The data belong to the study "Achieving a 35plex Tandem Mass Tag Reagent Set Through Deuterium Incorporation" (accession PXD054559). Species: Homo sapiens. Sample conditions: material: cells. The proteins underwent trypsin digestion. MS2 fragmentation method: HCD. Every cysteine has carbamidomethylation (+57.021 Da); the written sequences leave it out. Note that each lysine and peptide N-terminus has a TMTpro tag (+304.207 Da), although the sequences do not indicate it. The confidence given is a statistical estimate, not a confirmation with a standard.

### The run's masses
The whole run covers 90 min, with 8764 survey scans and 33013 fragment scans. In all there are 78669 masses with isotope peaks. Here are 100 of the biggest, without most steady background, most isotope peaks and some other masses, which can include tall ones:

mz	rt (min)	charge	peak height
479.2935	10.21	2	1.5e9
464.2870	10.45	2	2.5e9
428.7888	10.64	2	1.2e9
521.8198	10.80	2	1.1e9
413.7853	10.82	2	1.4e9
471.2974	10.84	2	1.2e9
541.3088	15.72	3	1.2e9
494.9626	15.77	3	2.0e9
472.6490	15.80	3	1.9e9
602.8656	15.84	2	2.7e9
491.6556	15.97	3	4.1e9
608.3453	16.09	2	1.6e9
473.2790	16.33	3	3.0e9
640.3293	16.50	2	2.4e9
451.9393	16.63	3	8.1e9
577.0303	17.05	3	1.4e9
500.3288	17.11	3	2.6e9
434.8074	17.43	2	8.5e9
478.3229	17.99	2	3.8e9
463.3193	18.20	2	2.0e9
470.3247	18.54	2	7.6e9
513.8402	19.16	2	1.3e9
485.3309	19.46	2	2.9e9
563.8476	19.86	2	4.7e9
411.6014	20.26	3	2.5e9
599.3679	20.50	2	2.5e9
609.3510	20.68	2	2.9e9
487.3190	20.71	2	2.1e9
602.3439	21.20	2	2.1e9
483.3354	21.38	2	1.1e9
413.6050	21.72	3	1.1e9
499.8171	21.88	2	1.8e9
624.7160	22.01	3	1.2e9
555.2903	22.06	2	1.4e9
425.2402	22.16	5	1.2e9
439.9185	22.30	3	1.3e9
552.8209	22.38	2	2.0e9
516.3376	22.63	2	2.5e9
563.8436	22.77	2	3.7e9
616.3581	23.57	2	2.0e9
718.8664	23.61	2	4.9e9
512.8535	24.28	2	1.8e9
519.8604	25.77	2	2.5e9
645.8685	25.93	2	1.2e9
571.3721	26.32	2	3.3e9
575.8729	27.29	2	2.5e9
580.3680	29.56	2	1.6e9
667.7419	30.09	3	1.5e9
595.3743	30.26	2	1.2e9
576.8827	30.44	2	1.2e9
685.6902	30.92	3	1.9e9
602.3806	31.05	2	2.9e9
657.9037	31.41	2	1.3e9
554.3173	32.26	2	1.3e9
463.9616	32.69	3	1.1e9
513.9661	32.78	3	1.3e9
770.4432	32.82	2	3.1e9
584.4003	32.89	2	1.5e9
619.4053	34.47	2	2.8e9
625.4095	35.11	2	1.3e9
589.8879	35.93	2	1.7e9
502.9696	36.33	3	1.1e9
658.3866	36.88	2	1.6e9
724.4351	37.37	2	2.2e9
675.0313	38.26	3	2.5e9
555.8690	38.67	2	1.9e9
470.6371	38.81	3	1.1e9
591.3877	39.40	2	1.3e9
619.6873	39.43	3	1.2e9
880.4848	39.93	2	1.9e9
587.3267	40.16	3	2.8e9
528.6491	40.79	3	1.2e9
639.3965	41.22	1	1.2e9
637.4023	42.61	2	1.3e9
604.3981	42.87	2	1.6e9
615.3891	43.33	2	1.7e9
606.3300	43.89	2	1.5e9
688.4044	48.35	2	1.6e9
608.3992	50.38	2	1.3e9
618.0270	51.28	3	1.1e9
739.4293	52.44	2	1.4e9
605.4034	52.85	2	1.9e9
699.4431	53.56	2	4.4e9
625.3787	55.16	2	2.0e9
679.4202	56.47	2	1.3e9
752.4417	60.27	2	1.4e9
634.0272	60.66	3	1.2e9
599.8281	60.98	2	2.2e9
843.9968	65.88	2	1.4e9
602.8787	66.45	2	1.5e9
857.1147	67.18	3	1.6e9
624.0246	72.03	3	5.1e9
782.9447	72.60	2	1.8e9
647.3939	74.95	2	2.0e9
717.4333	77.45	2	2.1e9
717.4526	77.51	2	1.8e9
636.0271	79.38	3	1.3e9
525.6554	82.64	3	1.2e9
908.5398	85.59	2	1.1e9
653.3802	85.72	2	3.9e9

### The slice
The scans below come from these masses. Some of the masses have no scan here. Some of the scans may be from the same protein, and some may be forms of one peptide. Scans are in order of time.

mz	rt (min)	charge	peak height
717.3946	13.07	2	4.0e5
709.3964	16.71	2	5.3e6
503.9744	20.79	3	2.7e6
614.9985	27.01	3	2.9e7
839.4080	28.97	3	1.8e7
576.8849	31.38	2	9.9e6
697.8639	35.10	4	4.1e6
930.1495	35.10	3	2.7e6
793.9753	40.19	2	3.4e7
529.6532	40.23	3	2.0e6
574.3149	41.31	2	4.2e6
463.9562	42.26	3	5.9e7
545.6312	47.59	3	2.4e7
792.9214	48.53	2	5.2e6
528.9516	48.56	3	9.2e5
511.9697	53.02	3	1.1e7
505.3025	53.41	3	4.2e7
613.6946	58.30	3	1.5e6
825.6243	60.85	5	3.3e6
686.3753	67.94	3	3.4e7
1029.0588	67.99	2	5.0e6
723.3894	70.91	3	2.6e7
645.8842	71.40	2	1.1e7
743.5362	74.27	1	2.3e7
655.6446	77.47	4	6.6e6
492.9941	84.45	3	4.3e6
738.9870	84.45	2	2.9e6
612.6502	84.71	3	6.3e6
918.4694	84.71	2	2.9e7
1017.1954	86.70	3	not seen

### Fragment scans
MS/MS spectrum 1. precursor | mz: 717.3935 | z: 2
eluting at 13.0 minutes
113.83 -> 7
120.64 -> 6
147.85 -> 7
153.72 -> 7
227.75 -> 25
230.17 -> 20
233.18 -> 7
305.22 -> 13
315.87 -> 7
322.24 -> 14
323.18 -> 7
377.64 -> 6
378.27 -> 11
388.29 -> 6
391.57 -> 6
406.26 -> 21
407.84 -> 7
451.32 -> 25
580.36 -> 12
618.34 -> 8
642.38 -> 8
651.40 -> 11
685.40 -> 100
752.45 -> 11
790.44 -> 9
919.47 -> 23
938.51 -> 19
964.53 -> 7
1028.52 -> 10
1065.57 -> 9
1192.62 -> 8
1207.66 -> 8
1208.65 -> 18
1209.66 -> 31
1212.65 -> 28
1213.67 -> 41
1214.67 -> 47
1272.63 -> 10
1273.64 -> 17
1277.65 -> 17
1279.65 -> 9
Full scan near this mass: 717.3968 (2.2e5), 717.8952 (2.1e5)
Potential peptides:
* TM(+15.99)ETAEK [99%]
Fragment annotation: 305.22 = tag ion, 378.27 = a1, 406.26 = b1, 451.32 = y1, 580.36 = y2, 618.34 = b3-64, 651.40 = y3, 685.40 = precursor-64^2, 752.45 = y4, 919.47 = b6-64, 964.53 = y6-64, 1028.52 = y6

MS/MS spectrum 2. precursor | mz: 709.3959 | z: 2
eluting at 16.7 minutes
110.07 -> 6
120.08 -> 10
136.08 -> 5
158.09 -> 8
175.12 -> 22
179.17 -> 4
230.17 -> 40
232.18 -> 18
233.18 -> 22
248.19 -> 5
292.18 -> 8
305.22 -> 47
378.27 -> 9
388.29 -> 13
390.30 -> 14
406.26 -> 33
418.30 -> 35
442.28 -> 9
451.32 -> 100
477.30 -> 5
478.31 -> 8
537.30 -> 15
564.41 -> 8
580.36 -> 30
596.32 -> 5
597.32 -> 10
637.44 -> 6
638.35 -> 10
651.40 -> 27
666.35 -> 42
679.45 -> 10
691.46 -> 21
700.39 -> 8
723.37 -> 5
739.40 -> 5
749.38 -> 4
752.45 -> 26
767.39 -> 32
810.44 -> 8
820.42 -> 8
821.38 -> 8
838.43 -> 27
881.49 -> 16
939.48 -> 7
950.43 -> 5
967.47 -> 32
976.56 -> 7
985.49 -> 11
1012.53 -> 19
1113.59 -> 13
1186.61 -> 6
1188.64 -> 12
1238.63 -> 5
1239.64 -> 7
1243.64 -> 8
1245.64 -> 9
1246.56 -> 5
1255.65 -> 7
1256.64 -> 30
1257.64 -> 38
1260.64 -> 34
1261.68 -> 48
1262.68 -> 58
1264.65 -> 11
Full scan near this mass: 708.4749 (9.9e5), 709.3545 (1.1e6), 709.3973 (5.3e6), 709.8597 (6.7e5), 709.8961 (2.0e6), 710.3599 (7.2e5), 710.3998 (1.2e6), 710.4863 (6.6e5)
Relative to scan 1, this peptide measures about 16.00 Da lighter. Recurring here: scan 1's b1, y1, y2, y3 and y4. Shifted by that mass: that scan's y6 to 1012.53.
Potential peptides:
* TMETAEK [99%]
Fragment annotation: 305.22 = tag ion, 378.27 = a1, 406.26 = b1, 451.32 = y1, 537.30 = b2, 580.36 = y2, 638.35 = a3, 651.40 = y3, 666.35 = b3, 700.39 = precursor-18^2, 739.40 = a4, 749.38 = b4-18, 752.45 = y4, 767.39 = b4, 810.44 = a5, 820.42 = b5-18, 838.43 = b5, 881.49 = y5, 939.48 = a6, 967.47 = b6, 1012.53 = y6

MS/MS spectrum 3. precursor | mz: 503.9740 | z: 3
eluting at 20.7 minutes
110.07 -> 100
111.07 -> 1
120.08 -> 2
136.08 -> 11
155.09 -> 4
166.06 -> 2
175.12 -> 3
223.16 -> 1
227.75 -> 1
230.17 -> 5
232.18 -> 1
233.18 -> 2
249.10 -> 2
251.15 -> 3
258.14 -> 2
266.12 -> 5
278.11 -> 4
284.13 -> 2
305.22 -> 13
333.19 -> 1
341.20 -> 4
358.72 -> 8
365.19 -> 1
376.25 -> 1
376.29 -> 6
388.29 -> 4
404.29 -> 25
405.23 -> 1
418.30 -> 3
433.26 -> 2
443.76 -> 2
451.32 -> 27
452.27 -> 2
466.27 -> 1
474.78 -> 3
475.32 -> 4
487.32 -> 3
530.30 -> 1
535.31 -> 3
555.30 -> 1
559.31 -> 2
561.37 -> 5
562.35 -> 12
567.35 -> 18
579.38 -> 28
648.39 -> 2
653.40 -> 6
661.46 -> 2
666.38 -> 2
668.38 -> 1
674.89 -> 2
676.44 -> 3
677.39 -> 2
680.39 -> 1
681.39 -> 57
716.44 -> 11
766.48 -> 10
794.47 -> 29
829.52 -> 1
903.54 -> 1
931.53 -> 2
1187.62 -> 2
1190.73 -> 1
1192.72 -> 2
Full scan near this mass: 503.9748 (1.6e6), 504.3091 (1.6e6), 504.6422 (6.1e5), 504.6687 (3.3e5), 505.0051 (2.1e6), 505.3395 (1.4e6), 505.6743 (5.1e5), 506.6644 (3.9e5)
Potential peptides:
* VYNLHQK [99%]
Fragment annotation: 110.07 = immonium H, 136.08 = immonium Y, 223.16 = int LH-28, 251.15 = int LH, 266.12 = int HQ, 278.11 = int YN, 305.22 = tag ion, 358.72 = y3^2, 365.19 = int NLH, 376.29 = a1, 404.29 = b1, 451.32 = y1, 466.27 = b5^2, 530.30 = b6^2, 561.37 = y2-18, 562.35 = y2-17, 567.35 = b2, 579.38 = y2, 653.40 = a3, 681.39 = b3, 716.44 = y3, 766.48 = a4, 794.47 = b4, 829.52 = y4, 903.54 = a5, 931.53 = b5

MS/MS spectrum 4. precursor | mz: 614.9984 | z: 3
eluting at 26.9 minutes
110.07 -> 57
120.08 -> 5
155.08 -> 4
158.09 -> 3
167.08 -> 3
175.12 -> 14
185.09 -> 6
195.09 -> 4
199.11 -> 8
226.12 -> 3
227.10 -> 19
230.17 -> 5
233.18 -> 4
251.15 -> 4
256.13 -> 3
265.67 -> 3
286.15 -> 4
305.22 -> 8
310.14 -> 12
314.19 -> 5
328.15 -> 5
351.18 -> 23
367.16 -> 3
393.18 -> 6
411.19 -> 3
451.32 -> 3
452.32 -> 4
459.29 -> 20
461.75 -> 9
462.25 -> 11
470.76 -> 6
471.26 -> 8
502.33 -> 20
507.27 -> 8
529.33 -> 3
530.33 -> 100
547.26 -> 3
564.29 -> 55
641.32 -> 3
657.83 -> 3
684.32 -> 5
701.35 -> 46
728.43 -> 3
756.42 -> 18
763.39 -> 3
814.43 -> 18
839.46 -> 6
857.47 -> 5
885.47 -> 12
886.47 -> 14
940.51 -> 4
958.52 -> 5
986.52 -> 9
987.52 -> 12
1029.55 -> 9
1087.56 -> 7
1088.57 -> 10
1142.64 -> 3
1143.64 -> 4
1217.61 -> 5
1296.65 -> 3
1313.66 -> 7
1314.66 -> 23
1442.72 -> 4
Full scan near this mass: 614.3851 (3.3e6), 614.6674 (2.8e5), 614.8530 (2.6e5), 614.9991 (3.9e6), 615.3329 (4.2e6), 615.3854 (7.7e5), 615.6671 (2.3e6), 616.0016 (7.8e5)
Potential peptides:
* PGAPETTALHGGFQR [99%]
Fragment annotation: 110.07 = immonium H, 120.08 = immonium F, 158.09 = y1-17, 175.12 = y1, 195.09 = int HG, 199.11 = int PE-28, 226.12 = int GAP, 227.10 = int PE, 251.15 = int LH, 286.15 = y2-17, 305.22 = tag ion, 310.14 = int PET-18, 328.15 = int PET, 351.18 = y6^2, 459.29 = b2, 502.33 = a3, 507.27 = y4, 530.33 = b3, 547.26 = y5-17, 564.29 = y5, 684.32 = y6-17, 701.35 = y6, 728.43 = a5, 756.42 = b5, 814.43 = y7, 839.46 = b6-18, 857.47 = b6, 885.47 = y8, 940.51 = b7-18, 958.52 = b7, 986.52 = y9, 1029.55 = b8, 1087.56 = y10, 1142.64 = b9, 1143.64 = b9 iso1, 1313.66 = y12

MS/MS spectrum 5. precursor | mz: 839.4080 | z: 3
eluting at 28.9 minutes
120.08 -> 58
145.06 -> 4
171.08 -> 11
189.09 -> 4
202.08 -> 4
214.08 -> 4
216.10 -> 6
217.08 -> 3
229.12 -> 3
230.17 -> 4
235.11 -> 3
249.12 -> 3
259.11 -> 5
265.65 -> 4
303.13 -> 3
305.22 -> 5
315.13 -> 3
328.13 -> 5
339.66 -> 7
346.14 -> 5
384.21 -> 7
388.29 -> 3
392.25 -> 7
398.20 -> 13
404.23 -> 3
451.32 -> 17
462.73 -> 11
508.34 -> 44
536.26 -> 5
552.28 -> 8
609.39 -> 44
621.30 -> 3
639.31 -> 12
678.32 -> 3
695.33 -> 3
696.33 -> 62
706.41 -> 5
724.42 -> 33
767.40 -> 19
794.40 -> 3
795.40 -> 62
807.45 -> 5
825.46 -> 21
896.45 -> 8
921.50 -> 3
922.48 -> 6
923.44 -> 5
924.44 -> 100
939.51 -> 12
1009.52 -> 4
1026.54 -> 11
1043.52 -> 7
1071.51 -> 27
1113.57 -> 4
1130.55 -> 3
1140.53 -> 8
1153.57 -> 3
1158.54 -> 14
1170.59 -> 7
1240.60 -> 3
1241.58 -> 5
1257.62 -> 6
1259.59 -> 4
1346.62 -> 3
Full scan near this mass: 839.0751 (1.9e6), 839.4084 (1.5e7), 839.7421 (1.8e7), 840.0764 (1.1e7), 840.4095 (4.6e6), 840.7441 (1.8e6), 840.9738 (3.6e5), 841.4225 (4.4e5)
Potential peptides:
* SCSGVEFSTSGSSNTDTGK [99%]
Fragment annotation: 120.08 = immonium F, 145.06 = int SG, 171.08 = int ST-18, 189.09 = int ST, 202.08 = int SN, 216.10 = int NT, 217.08 = int TD, 229.12 = int VE, 235.11 = int FS, 303.13 = int SNT, 305.22 = tag ion, 392.25 = b1, 404.23 = y5-18^2, 451.32 = y1, 508.34 = y2, 552.28 = b2, 609.39 = y3, 621.30 = b3-18, 639.31 = b3, 678.32 = b4-18, 696.33 = b4, 706.41 = y4-18, 724.42 = y4, 767.40 = a5, 795.40 = b5, 807.45 = y5-18, 825.46 = y5, 896.45 = a6, 921.50 = y6-18, 922.48 = y6-17, 924.44 = b6, 939.51 = y6, 1009.52 = y7-17, 1026.54 = y7, 1043.52 = a7, 1071.51 = b7, 1113.57 = y8, 1130.55 = a8, 1140.53 = b8-18, 1153.57 = y9-17, 1158.54 = b8, 1170.59 = y9, 1240.60 = y10-17, 1241.58 = b9-18, 1257.62 = y10, 1259.59 = b9, 1346.62 = b10

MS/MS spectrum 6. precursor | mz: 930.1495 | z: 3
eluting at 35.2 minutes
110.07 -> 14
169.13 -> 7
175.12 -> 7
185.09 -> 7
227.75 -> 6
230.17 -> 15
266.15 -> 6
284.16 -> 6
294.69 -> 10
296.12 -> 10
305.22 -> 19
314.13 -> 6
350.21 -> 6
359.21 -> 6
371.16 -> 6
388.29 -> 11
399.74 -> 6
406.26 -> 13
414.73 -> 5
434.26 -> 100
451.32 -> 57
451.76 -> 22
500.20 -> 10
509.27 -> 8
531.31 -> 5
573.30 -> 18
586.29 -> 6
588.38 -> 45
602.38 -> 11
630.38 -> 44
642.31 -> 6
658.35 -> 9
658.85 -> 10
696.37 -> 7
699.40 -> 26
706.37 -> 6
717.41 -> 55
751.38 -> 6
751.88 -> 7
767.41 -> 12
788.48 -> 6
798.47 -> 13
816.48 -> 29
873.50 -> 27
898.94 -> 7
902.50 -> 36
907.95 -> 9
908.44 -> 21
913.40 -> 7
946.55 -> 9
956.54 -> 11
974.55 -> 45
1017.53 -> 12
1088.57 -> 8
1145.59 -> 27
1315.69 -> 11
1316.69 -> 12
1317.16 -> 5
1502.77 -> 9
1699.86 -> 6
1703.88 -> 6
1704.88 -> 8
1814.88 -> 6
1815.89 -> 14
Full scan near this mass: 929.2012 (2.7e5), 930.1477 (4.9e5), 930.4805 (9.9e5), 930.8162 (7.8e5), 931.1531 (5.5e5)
Potential peptides:
* EPVSVGTPSEGEGLGADGQEHK [99%]
Fragment annotation: 110.07 = immonium H, 185.09 = int PS, 266.15 = int PVS-18, 284.16 = int PVS, 294.69 = y2^2, 296.12 = int PSE-18, 305.22 = tag ion, 314.13 = int PSE, 350.21 = y3-18^2, 359.21 = y3^2, 371.16 = int PSEG, 406.26 = a1, 414.73 = y4-17^2, 434.26 = b1, 451.32 = y1, 451.76 = y5^2, 500.20 = int PSEGE, 509.27 = y6^2, 531.31 = b2, 573.30 = y8^2, 588.38 = y2, 602.38 = a3, 630.38 = b3, 658.35 = y10^2, 658.85 = y10^2 iso1, 699.40 = b4-18, 717.41 = b4, 751.38 = y12^2, 751.88 = y12^2 iso1, 788.48 = a5, 798.47 = b5-18, 816.48 = b5, 873.50 = b6, 898.94 = y15-18^2, 902.50 = y5, 907.95 = y15^2, 946.55 = a7, 956.54 = b7-18, 974.55 = b7, 1017.53 = y6, 1088.57 = y7, 1145.59 = y8, 1315.69 = y10, 1316.69 = y10 iso1, 1814.88 = y15, 1815.89 = y15 iso1

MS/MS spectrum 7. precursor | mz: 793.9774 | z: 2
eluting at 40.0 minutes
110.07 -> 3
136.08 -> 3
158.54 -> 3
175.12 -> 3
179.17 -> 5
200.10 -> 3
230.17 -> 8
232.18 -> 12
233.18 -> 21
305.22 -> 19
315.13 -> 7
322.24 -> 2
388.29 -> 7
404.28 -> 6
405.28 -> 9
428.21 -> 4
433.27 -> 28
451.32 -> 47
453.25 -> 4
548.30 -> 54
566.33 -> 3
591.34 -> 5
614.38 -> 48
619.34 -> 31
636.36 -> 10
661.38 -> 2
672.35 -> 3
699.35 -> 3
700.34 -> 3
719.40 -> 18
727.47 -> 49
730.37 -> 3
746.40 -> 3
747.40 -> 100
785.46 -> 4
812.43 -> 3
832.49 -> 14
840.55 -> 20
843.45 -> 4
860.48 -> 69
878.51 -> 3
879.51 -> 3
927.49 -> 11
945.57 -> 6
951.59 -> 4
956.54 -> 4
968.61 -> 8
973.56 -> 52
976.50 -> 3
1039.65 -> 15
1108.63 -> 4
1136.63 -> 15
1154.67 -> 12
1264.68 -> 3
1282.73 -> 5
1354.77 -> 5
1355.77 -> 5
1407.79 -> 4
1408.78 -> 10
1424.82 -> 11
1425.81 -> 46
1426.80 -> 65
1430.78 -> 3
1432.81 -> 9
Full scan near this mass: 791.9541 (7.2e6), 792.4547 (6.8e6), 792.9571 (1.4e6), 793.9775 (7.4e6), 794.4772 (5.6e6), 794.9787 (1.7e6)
Potential peptides:
* QDAQILYK [99%]
Fragment annotation: 136.08 = immonium Y, 200.10 = int AQ, 305.22 = tag ion, 315.13 = int DAQ, 405.28 = a1, 428.21 = int DAQI, 433.27 = b1, 451.32 = y1, 548.30 = b2, 591.34 = a3, 614.38 = y2, 619.34 = b3, 719.40 = a4, 727.47 = y3, 730.37 = b4-17, 747.40 = b4, 785.46 = precursor-17^2, 832.49 = a5, 840.55 = y4, 843.45 = b5-17, 860.48 = b5, 945.57 = a6, 951.59 = y5-17, 956.54 = b6-17, 968.61 = y5, 973.56 = b6, 1039.65 = y6, 1108.63 = a7, 1136.63 = b7, 1154.67 = y7

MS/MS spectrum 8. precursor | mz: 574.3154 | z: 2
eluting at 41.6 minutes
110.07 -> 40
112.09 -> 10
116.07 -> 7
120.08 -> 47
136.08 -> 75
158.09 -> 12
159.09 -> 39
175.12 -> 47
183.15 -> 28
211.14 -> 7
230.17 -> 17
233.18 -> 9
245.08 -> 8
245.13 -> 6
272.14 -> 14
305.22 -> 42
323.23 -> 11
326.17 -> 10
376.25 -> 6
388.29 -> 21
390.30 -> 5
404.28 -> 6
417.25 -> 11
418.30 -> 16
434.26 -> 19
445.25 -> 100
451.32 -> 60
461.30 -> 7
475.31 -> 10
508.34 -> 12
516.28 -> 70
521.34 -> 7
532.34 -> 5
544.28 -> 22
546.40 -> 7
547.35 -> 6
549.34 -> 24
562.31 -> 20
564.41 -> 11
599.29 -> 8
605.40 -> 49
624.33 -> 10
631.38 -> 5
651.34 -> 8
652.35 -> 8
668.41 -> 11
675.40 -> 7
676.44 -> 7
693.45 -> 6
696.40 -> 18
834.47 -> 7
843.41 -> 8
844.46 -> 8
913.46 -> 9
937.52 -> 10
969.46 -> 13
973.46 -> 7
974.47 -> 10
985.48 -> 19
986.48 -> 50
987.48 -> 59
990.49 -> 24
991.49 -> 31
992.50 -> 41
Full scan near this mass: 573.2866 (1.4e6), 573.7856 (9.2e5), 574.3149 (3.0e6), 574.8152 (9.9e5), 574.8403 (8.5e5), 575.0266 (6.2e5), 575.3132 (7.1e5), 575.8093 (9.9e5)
Potential peptides: not identified

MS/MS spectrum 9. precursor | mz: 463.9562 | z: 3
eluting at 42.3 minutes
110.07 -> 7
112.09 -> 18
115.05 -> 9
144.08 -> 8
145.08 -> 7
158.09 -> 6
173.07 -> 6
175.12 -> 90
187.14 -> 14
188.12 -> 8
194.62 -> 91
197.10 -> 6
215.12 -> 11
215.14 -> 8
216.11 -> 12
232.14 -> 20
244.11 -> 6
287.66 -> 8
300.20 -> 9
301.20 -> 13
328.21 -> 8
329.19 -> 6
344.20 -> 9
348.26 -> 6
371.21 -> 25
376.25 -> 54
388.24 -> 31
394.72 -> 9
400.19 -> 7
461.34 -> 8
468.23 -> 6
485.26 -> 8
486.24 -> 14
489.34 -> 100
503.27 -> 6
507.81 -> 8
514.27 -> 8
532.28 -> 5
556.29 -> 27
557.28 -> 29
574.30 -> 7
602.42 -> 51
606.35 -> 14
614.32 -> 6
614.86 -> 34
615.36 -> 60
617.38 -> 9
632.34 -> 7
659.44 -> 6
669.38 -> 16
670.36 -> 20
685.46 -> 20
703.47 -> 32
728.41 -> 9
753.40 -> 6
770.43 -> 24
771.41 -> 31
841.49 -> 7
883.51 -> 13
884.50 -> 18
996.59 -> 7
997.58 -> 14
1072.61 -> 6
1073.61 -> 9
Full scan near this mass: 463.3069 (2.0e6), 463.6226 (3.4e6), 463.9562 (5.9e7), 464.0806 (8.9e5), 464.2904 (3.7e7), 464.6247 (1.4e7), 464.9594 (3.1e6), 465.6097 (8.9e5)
Potential peptides:
* ALLTLADGRR [99%]
Fragment annotation: 112.09 = immonium R-17, 158.09 = y1-17, 175.12 = y1, 187.14 = int LT-28, 194.62 = y3^2, 215.14 = int LT, 287.66 = y5^2, 344.20 = y6^2, 348.26 = a1, 371.21 = y3-17, 376.25 = b1, 388.24 = y3, 394.72 = y7^2, 400.19 = int ADGR, 461.34 = a2, 485.26 = y4-18, 486.24 = y4-17, 489.34 = b2, 503.27 = y4, 507.81 = y9^2, 556.29 = y5-18, 557.28 = y5-17, 574.30 = y5, 602.42 = b3, 669.38 = y6-18, 670.36 = y6-17, 685.46 = b4-18, 703.47 = b4, 770.43 = y7-18, 771.41 = y7-17, 883.51 = y8-18, 884.50 = y8-17, 996.59 = y9-18, 997.58 = y9-17

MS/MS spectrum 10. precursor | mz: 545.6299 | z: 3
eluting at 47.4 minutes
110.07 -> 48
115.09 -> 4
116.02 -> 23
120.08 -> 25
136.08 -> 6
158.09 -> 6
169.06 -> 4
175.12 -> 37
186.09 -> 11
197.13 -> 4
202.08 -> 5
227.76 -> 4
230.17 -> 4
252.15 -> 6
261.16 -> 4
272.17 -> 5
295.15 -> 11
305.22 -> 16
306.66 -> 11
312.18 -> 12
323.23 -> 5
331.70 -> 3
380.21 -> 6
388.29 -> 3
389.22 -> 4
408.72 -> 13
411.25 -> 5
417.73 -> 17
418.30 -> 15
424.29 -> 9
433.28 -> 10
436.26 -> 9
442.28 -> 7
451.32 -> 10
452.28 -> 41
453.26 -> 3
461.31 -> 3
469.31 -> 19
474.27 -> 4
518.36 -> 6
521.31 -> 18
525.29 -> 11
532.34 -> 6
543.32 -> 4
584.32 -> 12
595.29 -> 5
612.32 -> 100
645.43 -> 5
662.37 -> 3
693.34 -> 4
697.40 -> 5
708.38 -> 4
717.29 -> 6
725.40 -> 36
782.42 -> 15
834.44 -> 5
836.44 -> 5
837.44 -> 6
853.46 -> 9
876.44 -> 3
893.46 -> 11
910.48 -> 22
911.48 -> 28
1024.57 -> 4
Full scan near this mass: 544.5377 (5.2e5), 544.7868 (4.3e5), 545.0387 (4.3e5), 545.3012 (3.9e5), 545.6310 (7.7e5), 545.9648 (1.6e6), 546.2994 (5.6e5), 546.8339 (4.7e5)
Potential peptides:
* FCLGQLSNVHR [99%]
Fragment annotation: 110.07 = immonium H, 120.08 = immonium F, 158.09 = y1-17, 175.12 = y1, 186.09 = int GQ, 202.08 = int SN, 295.15 = y2-17, 305.22 = tag ion, 306.66 = y5^2, 312.18 = y2, 411.25 = y3, 424.29 = a1, 452.28 = b1, 525.29 = y4, 584.32 = a2, 595.29 = y5-17, 612.32 = b2, 697.40 = a3, 708.38 = y6-17, 725.40 = b3, 782.42 = b4, 836.44 = y7-17, 837.44 = y7-17 iso1, 853.46 = y7, 893.46 = b5-17, 910.48 = b5

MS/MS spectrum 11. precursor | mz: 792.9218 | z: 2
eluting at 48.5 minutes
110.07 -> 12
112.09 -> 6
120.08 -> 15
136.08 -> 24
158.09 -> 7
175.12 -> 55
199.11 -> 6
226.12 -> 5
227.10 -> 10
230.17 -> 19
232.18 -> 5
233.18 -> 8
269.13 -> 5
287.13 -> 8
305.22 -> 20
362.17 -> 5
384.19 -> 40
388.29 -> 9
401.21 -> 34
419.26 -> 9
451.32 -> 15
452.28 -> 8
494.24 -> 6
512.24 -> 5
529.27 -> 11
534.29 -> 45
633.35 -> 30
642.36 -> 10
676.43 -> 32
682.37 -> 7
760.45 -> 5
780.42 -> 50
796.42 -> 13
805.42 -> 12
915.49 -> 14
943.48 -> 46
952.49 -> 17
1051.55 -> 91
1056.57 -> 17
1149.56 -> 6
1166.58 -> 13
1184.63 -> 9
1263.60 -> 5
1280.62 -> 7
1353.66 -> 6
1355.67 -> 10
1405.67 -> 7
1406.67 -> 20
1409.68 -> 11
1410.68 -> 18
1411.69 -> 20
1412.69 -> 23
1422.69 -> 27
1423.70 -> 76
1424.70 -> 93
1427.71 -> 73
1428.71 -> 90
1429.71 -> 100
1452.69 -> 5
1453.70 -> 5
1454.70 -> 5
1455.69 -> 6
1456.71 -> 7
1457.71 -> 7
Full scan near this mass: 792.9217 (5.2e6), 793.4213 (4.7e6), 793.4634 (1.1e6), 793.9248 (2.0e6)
Potential peptides:
* NDVFYLQPER [99%]
Fragment annotation: 112.09 = immonium R-17, 120.08 = immonium F, 136.08 = immonium Y, 158.09 = y1-17, 175.12 = y1, 287.13 = y2-17, 305.22 = tag ion, 362.17 = int DVF, 384.19 = y3-17, 401.21 = y3, 419.26 = b1, 512.24 = y4-17, 529.27 = y4, 534.29 = b2, 633.35 = b3, 642.36 = y5, 780.42 = b4, 805.42 = y6, 915.49 = a5, 943.48 = b5, 952.49 = y7, 1051.55 = y8, 1056.57 = b6, 1149.56 = y9-17, 1166.58 = y9, 1184.63 = b7

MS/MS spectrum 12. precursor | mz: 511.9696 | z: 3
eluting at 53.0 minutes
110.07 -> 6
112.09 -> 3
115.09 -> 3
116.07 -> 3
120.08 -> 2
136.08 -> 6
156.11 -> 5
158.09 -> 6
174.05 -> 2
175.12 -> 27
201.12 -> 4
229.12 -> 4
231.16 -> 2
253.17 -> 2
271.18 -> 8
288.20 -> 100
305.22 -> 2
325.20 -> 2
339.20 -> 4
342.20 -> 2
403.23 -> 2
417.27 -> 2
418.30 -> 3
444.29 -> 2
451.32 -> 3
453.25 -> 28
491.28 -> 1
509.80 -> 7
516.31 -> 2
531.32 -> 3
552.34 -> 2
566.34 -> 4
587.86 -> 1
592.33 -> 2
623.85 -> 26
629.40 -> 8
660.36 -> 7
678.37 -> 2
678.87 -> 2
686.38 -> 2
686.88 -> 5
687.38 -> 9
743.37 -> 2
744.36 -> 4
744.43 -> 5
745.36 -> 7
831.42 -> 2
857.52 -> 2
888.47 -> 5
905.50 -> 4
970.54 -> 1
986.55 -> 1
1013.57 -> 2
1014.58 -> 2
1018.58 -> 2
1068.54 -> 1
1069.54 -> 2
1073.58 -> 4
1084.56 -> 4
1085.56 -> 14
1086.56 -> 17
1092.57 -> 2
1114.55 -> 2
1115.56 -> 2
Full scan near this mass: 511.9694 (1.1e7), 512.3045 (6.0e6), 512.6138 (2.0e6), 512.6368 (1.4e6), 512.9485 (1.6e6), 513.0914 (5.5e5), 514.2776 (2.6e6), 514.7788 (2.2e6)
Potential peptides:
* RSEIDLLDIR [99%]
Fragment annotation: 112.09 = immonium R-17, 158.09 = y1-17, 175.12 = y1, 201.12 = int ID-28, 229.12 = int ID, 231.16 = b1^2, 271.18 = y2-17, 288.20 = y2, 305.22 = tag ion, 339.20 = b3^2, 342.20 = int IDL, 403.23 = y3, 453.25 = b5^2, 509.80 = b6^2, 516.31 = y4, 531.32 = b2-17, 566.34 = b7^2, 623.85 = b8^2, 629.40 = y5, 660.36 = b3-17, 744.43 = y6, 857.52 = y7, 888.47 = b5-17, 905.50 = b5, 986.55 = y8, 1018.58 = b6, 1073.58 = y9

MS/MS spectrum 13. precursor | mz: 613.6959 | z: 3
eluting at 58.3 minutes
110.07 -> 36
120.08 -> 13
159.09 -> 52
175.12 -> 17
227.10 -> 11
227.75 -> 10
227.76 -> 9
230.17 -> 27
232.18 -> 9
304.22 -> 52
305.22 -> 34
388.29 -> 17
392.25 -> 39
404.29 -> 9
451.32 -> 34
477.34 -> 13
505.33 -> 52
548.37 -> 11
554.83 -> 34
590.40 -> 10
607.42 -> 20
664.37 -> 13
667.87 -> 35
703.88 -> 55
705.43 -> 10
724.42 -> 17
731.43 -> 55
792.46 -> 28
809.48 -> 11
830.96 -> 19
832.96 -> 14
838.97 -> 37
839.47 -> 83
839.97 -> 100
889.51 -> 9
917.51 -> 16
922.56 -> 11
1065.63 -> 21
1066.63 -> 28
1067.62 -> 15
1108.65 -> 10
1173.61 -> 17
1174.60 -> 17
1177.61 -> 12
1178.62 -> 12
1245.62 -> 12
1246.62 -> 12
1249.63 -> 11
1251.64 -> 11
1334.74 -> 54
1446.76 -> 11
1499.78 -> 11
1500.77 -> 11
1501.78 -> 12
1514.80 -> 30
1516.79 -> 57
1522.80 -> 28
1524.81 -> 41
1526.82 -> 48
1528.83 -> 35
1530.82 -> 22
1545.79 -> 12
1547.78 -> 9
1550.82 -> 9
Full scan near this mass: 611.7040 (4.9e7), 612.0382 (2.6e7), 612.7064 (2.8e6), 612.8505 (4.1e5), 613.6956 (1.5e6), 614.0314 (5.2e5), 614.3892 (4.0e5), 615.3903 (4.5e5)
Potential peptides:
* SLPEWLSDRK [99%]
Fragment annotation: 159.09 = immonium W, 304.22 = y2^2, 305.22 = tag ion, 392.25 = b1, 451.32 = y1, 477.34 = a2, 505.33 = b2, 554.83 = y6^2, 590.40 = y2-17, 607.42 = y2, 667.87 = y8^2, 705.43 = y3-17, 724.42 = y9^2, 731.43 = b4, 792.46 = y4-17, 809.48 = y4, 889.51 = a5, 917.51 = b5, 922.56 = y5, 1108.65 = y6, 1334.74 = y8

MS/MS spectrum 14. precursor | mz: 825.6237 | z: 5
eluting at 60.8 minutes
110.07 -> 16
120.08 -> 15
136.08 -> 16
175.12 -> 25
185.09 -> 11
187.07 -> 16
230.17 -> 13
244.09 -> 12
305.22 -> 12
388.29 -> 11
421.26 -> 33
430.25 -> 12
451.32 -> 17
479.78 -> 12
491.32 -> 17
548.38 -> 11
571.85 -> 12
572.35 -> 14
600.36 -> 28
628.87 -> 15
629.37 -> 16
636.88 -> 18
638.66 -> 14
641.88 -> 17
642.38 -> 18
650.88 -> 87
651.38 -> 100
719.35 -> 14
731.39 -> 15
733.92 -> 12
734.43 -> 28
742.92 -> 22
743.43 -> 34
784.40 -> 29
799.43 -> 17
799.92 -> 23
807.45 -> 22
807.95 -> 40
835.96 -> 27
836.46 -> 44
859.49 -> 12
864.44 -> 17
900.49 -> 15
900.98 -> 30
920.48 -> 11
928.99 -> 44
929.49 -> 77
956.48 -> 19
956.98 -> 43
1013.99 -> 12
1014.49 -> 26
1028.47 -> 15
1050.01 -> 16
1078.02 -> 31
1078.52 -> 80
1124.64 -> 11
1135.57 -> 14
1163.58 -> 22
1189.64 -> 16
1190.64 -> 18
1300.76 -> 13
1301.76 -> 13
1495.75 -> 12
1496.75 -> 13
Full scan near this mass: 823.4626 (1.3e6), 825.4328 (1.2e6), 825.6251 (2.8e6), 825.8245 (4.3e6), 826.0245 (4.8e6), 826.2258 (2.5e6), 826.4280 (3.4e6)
Potential peptides:
* GIREPVSVGTPSEGEGLGADGQEHKEDTFDVFR [99%]
Fragment annotation: 110.07 = immonium H, 120.08 = immonium F, 175.12 = y1, 244.09 = int GEG, 305.22 = tag ion, 421.26 = y3, 571.85 = b8^2, 572.35 = b8^2 iso1, 600.36 = b9^2, 641.88 = b10-18^2, 642.38 = b10-18^2 iso1, 650.88 = b10^2, 651.38 = b10^2 iso1, 733.92 = b12-18^2, 742.92 = b12^2, 743.43 = b12^2 iso1, 784.40 = y6, 799.43 = y10^2, 799.92 = y10^2 iso1, 807.45 = b13^2, 807.95 = b13^2 iso1, 835.96 = b14^2, 836.46 = b14^2 iso1, 920.48 = b16-17^2, 928.99 = b16^2, 929.49 = b16^2 iso1, 956.48 = y13^2, 1013.99 = y14^2, 1014.49 = y14^2 iso1, 1028.47 = y8, 1078.02 = y16^2, 1300.76 = b10, 1301.76 = b10 iso1

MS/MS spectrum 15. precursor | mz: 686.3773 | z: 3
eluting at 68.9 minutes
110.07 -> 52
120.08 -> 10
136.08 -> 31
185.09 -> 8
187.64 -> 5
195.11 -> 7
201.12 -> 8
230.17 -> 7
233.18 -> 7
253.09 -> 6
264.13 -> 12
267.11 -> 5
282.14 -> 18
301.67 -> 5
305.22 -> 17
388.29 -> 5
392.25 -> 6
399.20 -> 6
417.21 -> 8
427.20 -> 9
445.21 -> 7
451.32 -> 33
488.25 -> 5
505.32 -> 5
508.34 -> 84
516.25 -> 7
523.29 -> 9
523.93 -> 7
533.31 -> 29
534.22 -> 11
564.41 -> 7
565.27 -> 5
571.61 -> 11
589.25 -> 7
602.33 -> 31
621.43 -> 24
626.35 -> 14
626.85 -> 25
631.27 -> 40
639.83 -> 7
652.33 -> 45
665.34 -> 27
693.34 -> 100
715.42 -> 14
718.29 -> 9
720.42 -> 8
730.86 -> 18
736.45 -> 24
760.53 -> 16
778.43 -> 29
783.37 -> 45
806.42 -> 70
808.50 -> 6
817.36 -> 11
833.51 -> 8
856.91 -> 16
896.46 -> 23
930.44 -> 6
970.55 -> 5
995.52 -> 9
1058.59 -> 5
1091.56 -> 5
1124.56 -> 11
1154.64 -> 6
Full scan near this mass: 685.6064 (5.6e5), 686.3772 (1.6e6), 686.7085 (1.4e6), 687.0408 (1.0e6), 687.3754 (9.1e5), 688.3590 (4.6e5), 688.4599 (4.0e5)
Potential peptides:
* PMCIPPSYADLGK [99%]
Fragment annotation: 136.08 = immonium Y, 185.09 = int PS, 195.11 = int PP, 264.13 = int PPS-18, 282.14 = int PPS, 305.22 = tag ion, 445.21 = int PPSY, 451.32 = y1, 505.32 = a2, 508.34 = y2, 516.25 = int PPSYA, 533.31 = b2, 534.22 = int PSYAD, 621.43 = y3, 626.35 = y9^2, 631.27 = int PPSYAD, 665.34 = a3, 693.34 = b3, 736.45 = y4, 778.43 = a4, 806.42 = b4, 970.55 = y6, 1154.64 = y8

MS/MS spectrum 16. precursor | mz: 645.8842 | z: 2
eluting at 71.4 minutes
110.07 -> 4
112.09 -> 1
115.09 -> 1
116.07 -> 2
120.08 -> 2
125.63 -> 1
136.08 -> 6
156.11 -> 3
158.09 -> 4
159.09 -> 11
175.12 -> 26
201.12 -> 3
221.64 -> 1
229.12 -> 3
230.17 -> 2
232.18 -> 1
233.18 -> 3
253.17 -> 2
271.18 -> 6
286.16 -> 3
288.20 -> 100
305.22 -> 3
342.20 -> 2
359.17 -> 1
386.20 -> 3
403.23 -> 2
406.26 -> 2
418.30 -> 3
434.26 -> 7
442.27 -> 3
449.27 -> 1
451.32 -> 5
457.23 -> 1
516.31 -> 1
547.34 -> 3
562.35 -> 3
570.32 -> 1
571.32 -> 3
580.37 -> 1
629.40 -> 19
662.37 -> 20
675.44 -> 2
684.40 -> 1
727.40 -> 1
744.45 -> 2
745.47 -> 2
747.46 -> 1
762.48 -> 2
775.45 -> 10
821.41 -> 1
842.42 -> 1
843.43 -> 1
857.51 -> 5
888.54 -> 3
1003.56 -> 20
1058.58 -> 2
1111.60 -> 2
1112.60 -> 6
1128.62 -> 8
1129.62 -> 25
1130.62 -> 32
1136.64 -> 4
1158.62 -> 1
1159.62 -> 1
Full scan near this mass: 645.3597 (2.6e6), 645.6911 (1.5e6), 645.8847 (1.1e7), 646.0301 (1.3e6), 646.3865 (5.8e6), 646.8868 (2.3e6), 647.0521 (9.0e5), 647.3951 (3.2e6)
Against scan 12, this peptide measures about 243.13 Da lighter. The peaks in common include that scan's y1, y2, y3, y4, y5 and y7. Moved by the same mass: that scan's b5 to 662.37 (b3 here), b6 to 775.45 (b4 here).
Potential peptides:
* EIDLLDIR [99%]
Fragment annotation: 112.09 = immonium R-17, 158.09 = y1-17, 175.12 = y1, 201.12 = int ID-28, 229.12 = int ID, 271.18 = y2-17, 288.20 = y2, 305.22 = tag ion, 342.20 = int IDL, 386.20 = y3-17, 403.23 = y3, 406.26 = a1, 434.26 = b1, 457.23 = int DLLD, 516.31 = y4, 547.34 = b2, 629.40 = y5, 662.37 = b3, 727.40 = y6-17, 747.46 = a4, 775.45 = b4, 857.51 = y7, 888.54 = b5, 1003.56 = b6

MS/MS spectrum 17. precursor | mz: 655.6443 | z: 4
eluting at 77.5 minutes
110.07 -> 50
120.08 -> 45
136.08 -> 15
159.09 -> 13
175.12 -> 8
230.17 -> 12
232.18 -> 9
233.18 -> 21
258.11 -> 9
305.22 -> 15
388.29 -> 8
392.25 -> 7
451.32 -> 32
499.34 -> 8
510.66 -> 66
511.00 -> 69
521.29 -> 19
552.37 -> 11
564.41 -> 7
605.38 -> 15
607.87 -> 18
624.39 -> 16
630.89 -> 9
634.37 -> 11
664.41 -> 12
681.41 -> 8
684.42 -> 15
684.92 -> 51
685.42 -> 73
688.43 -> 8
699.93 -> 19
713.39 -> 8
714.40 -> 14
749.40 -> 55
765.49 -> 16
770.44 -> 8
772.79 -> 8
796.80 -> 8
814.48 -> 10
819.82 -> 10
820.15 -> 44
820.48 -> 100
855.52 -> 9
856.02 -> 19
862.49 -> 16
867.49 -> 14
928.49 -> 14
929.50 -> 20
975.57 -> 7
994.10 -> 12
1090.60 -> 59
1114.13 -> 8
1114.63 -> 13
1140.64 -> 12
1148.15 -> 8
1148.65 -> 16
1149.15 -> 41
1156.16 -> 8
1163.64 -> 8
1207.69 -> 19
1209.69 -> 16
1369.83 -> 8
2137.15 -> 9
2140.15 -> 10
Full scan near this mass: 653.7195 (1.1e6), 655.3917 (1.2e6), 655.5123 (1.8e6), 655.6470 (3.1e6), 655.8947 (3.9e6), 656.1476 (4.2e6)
Potential peptides:
* SEIDLLDIRTEFKK [99%]
Fragment annotation: 120.08 = immonium F, 305.22 = tag ion, 392.25 = b1, 451.32 = y1, 510.66 = y7^3, 511.00 = y7^3 iso1, 521.29 = b2, 624.39 = y10^3, 630.89 = y5^2, 634.37 = b3, 749.40 = b4, 765.49 = y7^2, 862.49 = b5, 975.57 = b6, 1090.60 = b7

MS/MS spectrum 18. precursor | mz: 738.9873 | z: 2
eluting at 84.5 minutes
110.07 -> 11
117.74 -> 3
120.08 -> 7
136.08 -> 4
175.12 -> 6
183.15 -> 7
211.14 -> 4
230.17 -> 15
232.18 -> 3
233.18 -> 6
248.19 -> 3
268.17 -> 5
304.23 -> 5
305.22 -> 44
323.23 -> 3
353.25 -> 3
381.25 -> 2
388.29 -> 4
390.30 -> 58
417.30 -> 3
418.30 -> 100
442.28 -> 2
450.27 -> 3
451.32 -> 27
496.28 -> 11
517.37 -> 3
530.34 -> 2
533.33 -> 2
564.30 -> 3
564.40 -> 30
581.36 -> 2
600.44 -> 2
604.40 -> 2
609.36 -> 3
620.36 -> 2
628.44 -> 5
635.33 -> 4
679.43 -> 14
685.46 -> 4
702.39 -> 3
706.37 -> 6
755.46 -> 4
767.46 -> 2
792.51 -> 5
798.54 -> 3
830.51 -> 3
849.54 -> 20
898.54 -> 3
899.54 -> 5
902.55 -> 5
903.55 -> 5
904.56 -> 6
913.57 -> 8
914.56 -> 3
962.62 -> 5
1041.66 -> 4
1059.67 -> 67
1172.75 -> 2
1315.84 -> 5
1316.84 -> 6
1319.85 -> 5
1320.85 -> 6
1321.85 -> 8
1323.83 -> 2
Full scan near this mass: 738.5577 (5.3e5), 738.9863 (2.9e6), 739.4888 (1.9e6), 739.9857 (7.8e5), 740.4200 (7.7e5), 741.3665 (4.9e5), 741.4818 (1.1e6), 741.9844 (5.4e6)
Potential peptides:
* IPLGLDLK [99%]
Fragment annotation: 183.15 = int PL-28, 211.14 = int PL, 268.17 = int PLG, 305.22 = tag ion, 381.25 = int PLGL, 390.30 = a1, 418.30 = b1, 451.32 = y1, 496.28 = int PLGLD, 530.34 = y7^2, 564.40 = y2, 600.44 = a3, 609.36 = int PLGLDL, 628.44 = b3, 679.43 = y3, 685.46 = b4, 792.51 = y4, 798.54 = b5, 849.54 = y5, 913.57 = b6, 962.62 = y6, 1041.66 = y7-18, 1059.67 = y7

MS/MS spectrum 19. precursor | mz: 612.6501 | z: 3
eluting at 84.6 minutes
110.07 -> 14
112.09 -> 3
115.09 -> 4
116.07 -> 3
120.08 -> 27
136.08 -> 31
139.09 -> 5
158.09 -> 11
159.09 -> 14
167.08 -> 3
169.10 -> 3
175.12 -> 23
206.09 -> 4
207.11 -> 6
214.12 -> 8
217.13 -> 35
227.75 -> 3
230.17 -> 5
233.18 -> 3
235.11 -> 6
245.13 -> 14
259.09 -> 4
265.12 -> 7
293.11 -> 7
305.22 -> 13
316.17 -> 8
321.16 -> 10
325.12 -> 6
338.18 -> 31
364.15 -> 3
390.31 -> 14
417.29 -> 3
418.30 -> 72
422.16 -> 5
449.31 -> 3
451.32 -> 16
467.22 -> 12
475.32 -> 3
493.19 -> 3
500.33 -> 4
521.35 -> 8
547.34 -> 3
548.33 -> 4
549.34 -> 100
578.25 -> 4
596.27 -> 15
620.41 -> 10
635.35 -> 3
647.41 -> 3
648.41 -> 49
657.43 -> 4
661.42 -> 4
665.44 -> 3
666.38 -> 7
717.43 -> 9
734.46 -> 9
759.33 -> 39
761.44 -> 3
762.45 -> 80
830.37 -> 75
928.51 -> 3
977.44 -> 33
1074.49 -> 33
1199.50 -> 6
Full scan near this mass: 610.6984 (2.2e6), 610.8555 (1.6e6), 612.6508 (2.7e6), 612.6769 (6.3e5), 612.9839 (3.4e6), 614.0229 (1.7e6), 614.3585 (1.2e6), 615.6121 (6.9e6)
Potential peptides:
* LMVNPFAYEEYR [99%]
Fragment annotation: 112.09 = immonium R-17, 120.08 = immonium F, 136.08 = immonium Y, 158.09 = y1-17, 175.12 = y1, 207.11 = int AY-28, 214.12 = int VN, 217.13 = int PF-28, 235.11 = int AY, 245.13 = int PF, 259.09 = int EE, 265.12 = int YE-28, 293.11 = int YE, 305.22 = tag ion, 316.17 = int PFA, 321.16 = y2-17, 338.18 = y2, 364.15 = int AYE, 390.31 = a1, 418.30 = b1, 422.16 = int YEE, 467.22 = y3, 493.19 = int AYEE, 521.35 = a2, 549.34 = b2, 578.25 = y4-18, 596.27 = y4, 620.41 = a3, 648.41 = b3, 734.46 = a4, 759.33 = y5, 762.45 = b4, 830.37 = y6, 977.44 = y7, 1074.49 = y8

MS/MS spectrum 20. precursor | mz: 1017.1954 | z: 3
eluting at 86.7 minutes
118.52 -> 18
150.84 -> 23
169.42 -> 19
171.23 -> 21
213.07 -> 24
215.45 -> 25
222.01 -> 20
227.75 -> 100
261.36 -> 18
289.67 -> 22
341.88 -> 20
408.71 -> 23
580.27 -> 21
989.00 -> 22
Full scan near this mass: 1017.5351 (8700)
Potential peptides: unassigned

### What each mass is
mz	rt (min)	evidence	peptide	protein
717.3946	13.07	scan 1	TM(+15.99)ETAEK	SUGP2
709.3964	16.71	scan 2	TMETAEK	SUGP2
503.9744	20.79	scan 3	VYNLHQK	ATG9A
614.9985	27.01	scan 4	PGAPETTALHGGFQR	ATG9A
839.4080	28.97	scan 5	SCSGVEFSTSGSSNTDTGK	VDAC2
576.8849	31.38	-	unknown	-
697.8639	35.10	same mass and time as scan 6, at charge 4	EPVSVGTPSEGEGLGADGQEHK	SUGP2
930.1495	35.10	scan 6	EPVSVGTPSEGEGLGADGQEHK	SUGP2
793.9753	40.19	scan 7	QDAQILYK	ANXA3
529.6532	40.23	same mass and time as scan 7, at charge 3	QDAQILYK	ANXA3
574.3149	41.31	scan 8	unknown	-
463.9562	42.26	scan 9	ALLTLADGRR	ANXA3
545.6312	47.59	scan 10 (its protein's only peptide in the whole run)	FCLGQLSNVHR	SMAD4 (rests on one peptide)
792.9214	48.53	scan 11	NDVFYLQPER	ZMYM4 (or a close relative)
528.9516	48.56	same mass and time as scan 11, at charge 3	NDVFYLQPER	ZMYM4 (or a close relative)
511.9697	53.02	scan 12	RSEIDLLDIR	ANXA3
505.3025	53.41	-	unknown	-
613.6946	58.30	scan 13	SLPEWLSDRK	NOL10
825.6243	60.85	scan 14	GIREPVSVGTPSEGEGLGADGQEHKEDTFDVFR	SUGP2
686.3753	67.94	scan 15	PMCIPPSYADLGK	VDAC2
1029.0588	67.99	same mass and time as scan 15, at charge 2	PMCIPPSYADLGK	VDAC2
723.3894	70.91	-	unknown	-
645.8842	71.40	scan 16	EIDLLDIR	ANXA3
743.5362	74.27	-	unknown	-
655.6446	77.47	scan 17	SEIDLLDIRTEFKK	ANXA3
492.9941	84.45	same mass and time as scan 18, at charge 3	IPLGLDLK	SUGP2
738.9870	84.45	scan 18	IPLGLDLK	SUGP2
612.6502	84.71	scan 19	LMVNPFAYEEYR	NOL10
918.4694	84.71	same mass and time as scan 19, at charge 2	LMVNPFAYEEYR	NOL10
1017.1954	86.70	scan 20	unknown	-

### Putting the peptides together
- Scans 1, 2, 6, 14 and 18: 4 peptides of SURP and G-patch domain-containing protein 2 (SUGP2, Q8IX01). These scans cover residues 298-305, 784-790 and 1036-1068 of its 1082 residues.
- Scans 3 and 4: 2 peptides of Autophagy-related protein 9A (ATG9A, Q7Z3C6). These scans cover residues 50-56 and 769-783 of its 839 residues.
- Scans 5 and 15: 2 peptides of Non-selective voltage-gated ion channel VDAC2 (VDAC2, P45880). These scans cover residues 11-23 and 46-64 of its 294 residues.
- Scans 7, 9, 12, 16 and 17: 5 peptides of Annexin A3 (ANXA3, P12429). These scans cover residues 155-164, 177-184 and 279-293 of its 323 residues.
- Scans 13 and 19: 2 peptides of Nucleolar protein 10 (NOL10, Q9BSC4). These scans cover residues 19-28 and 414-425 of its 688 residues.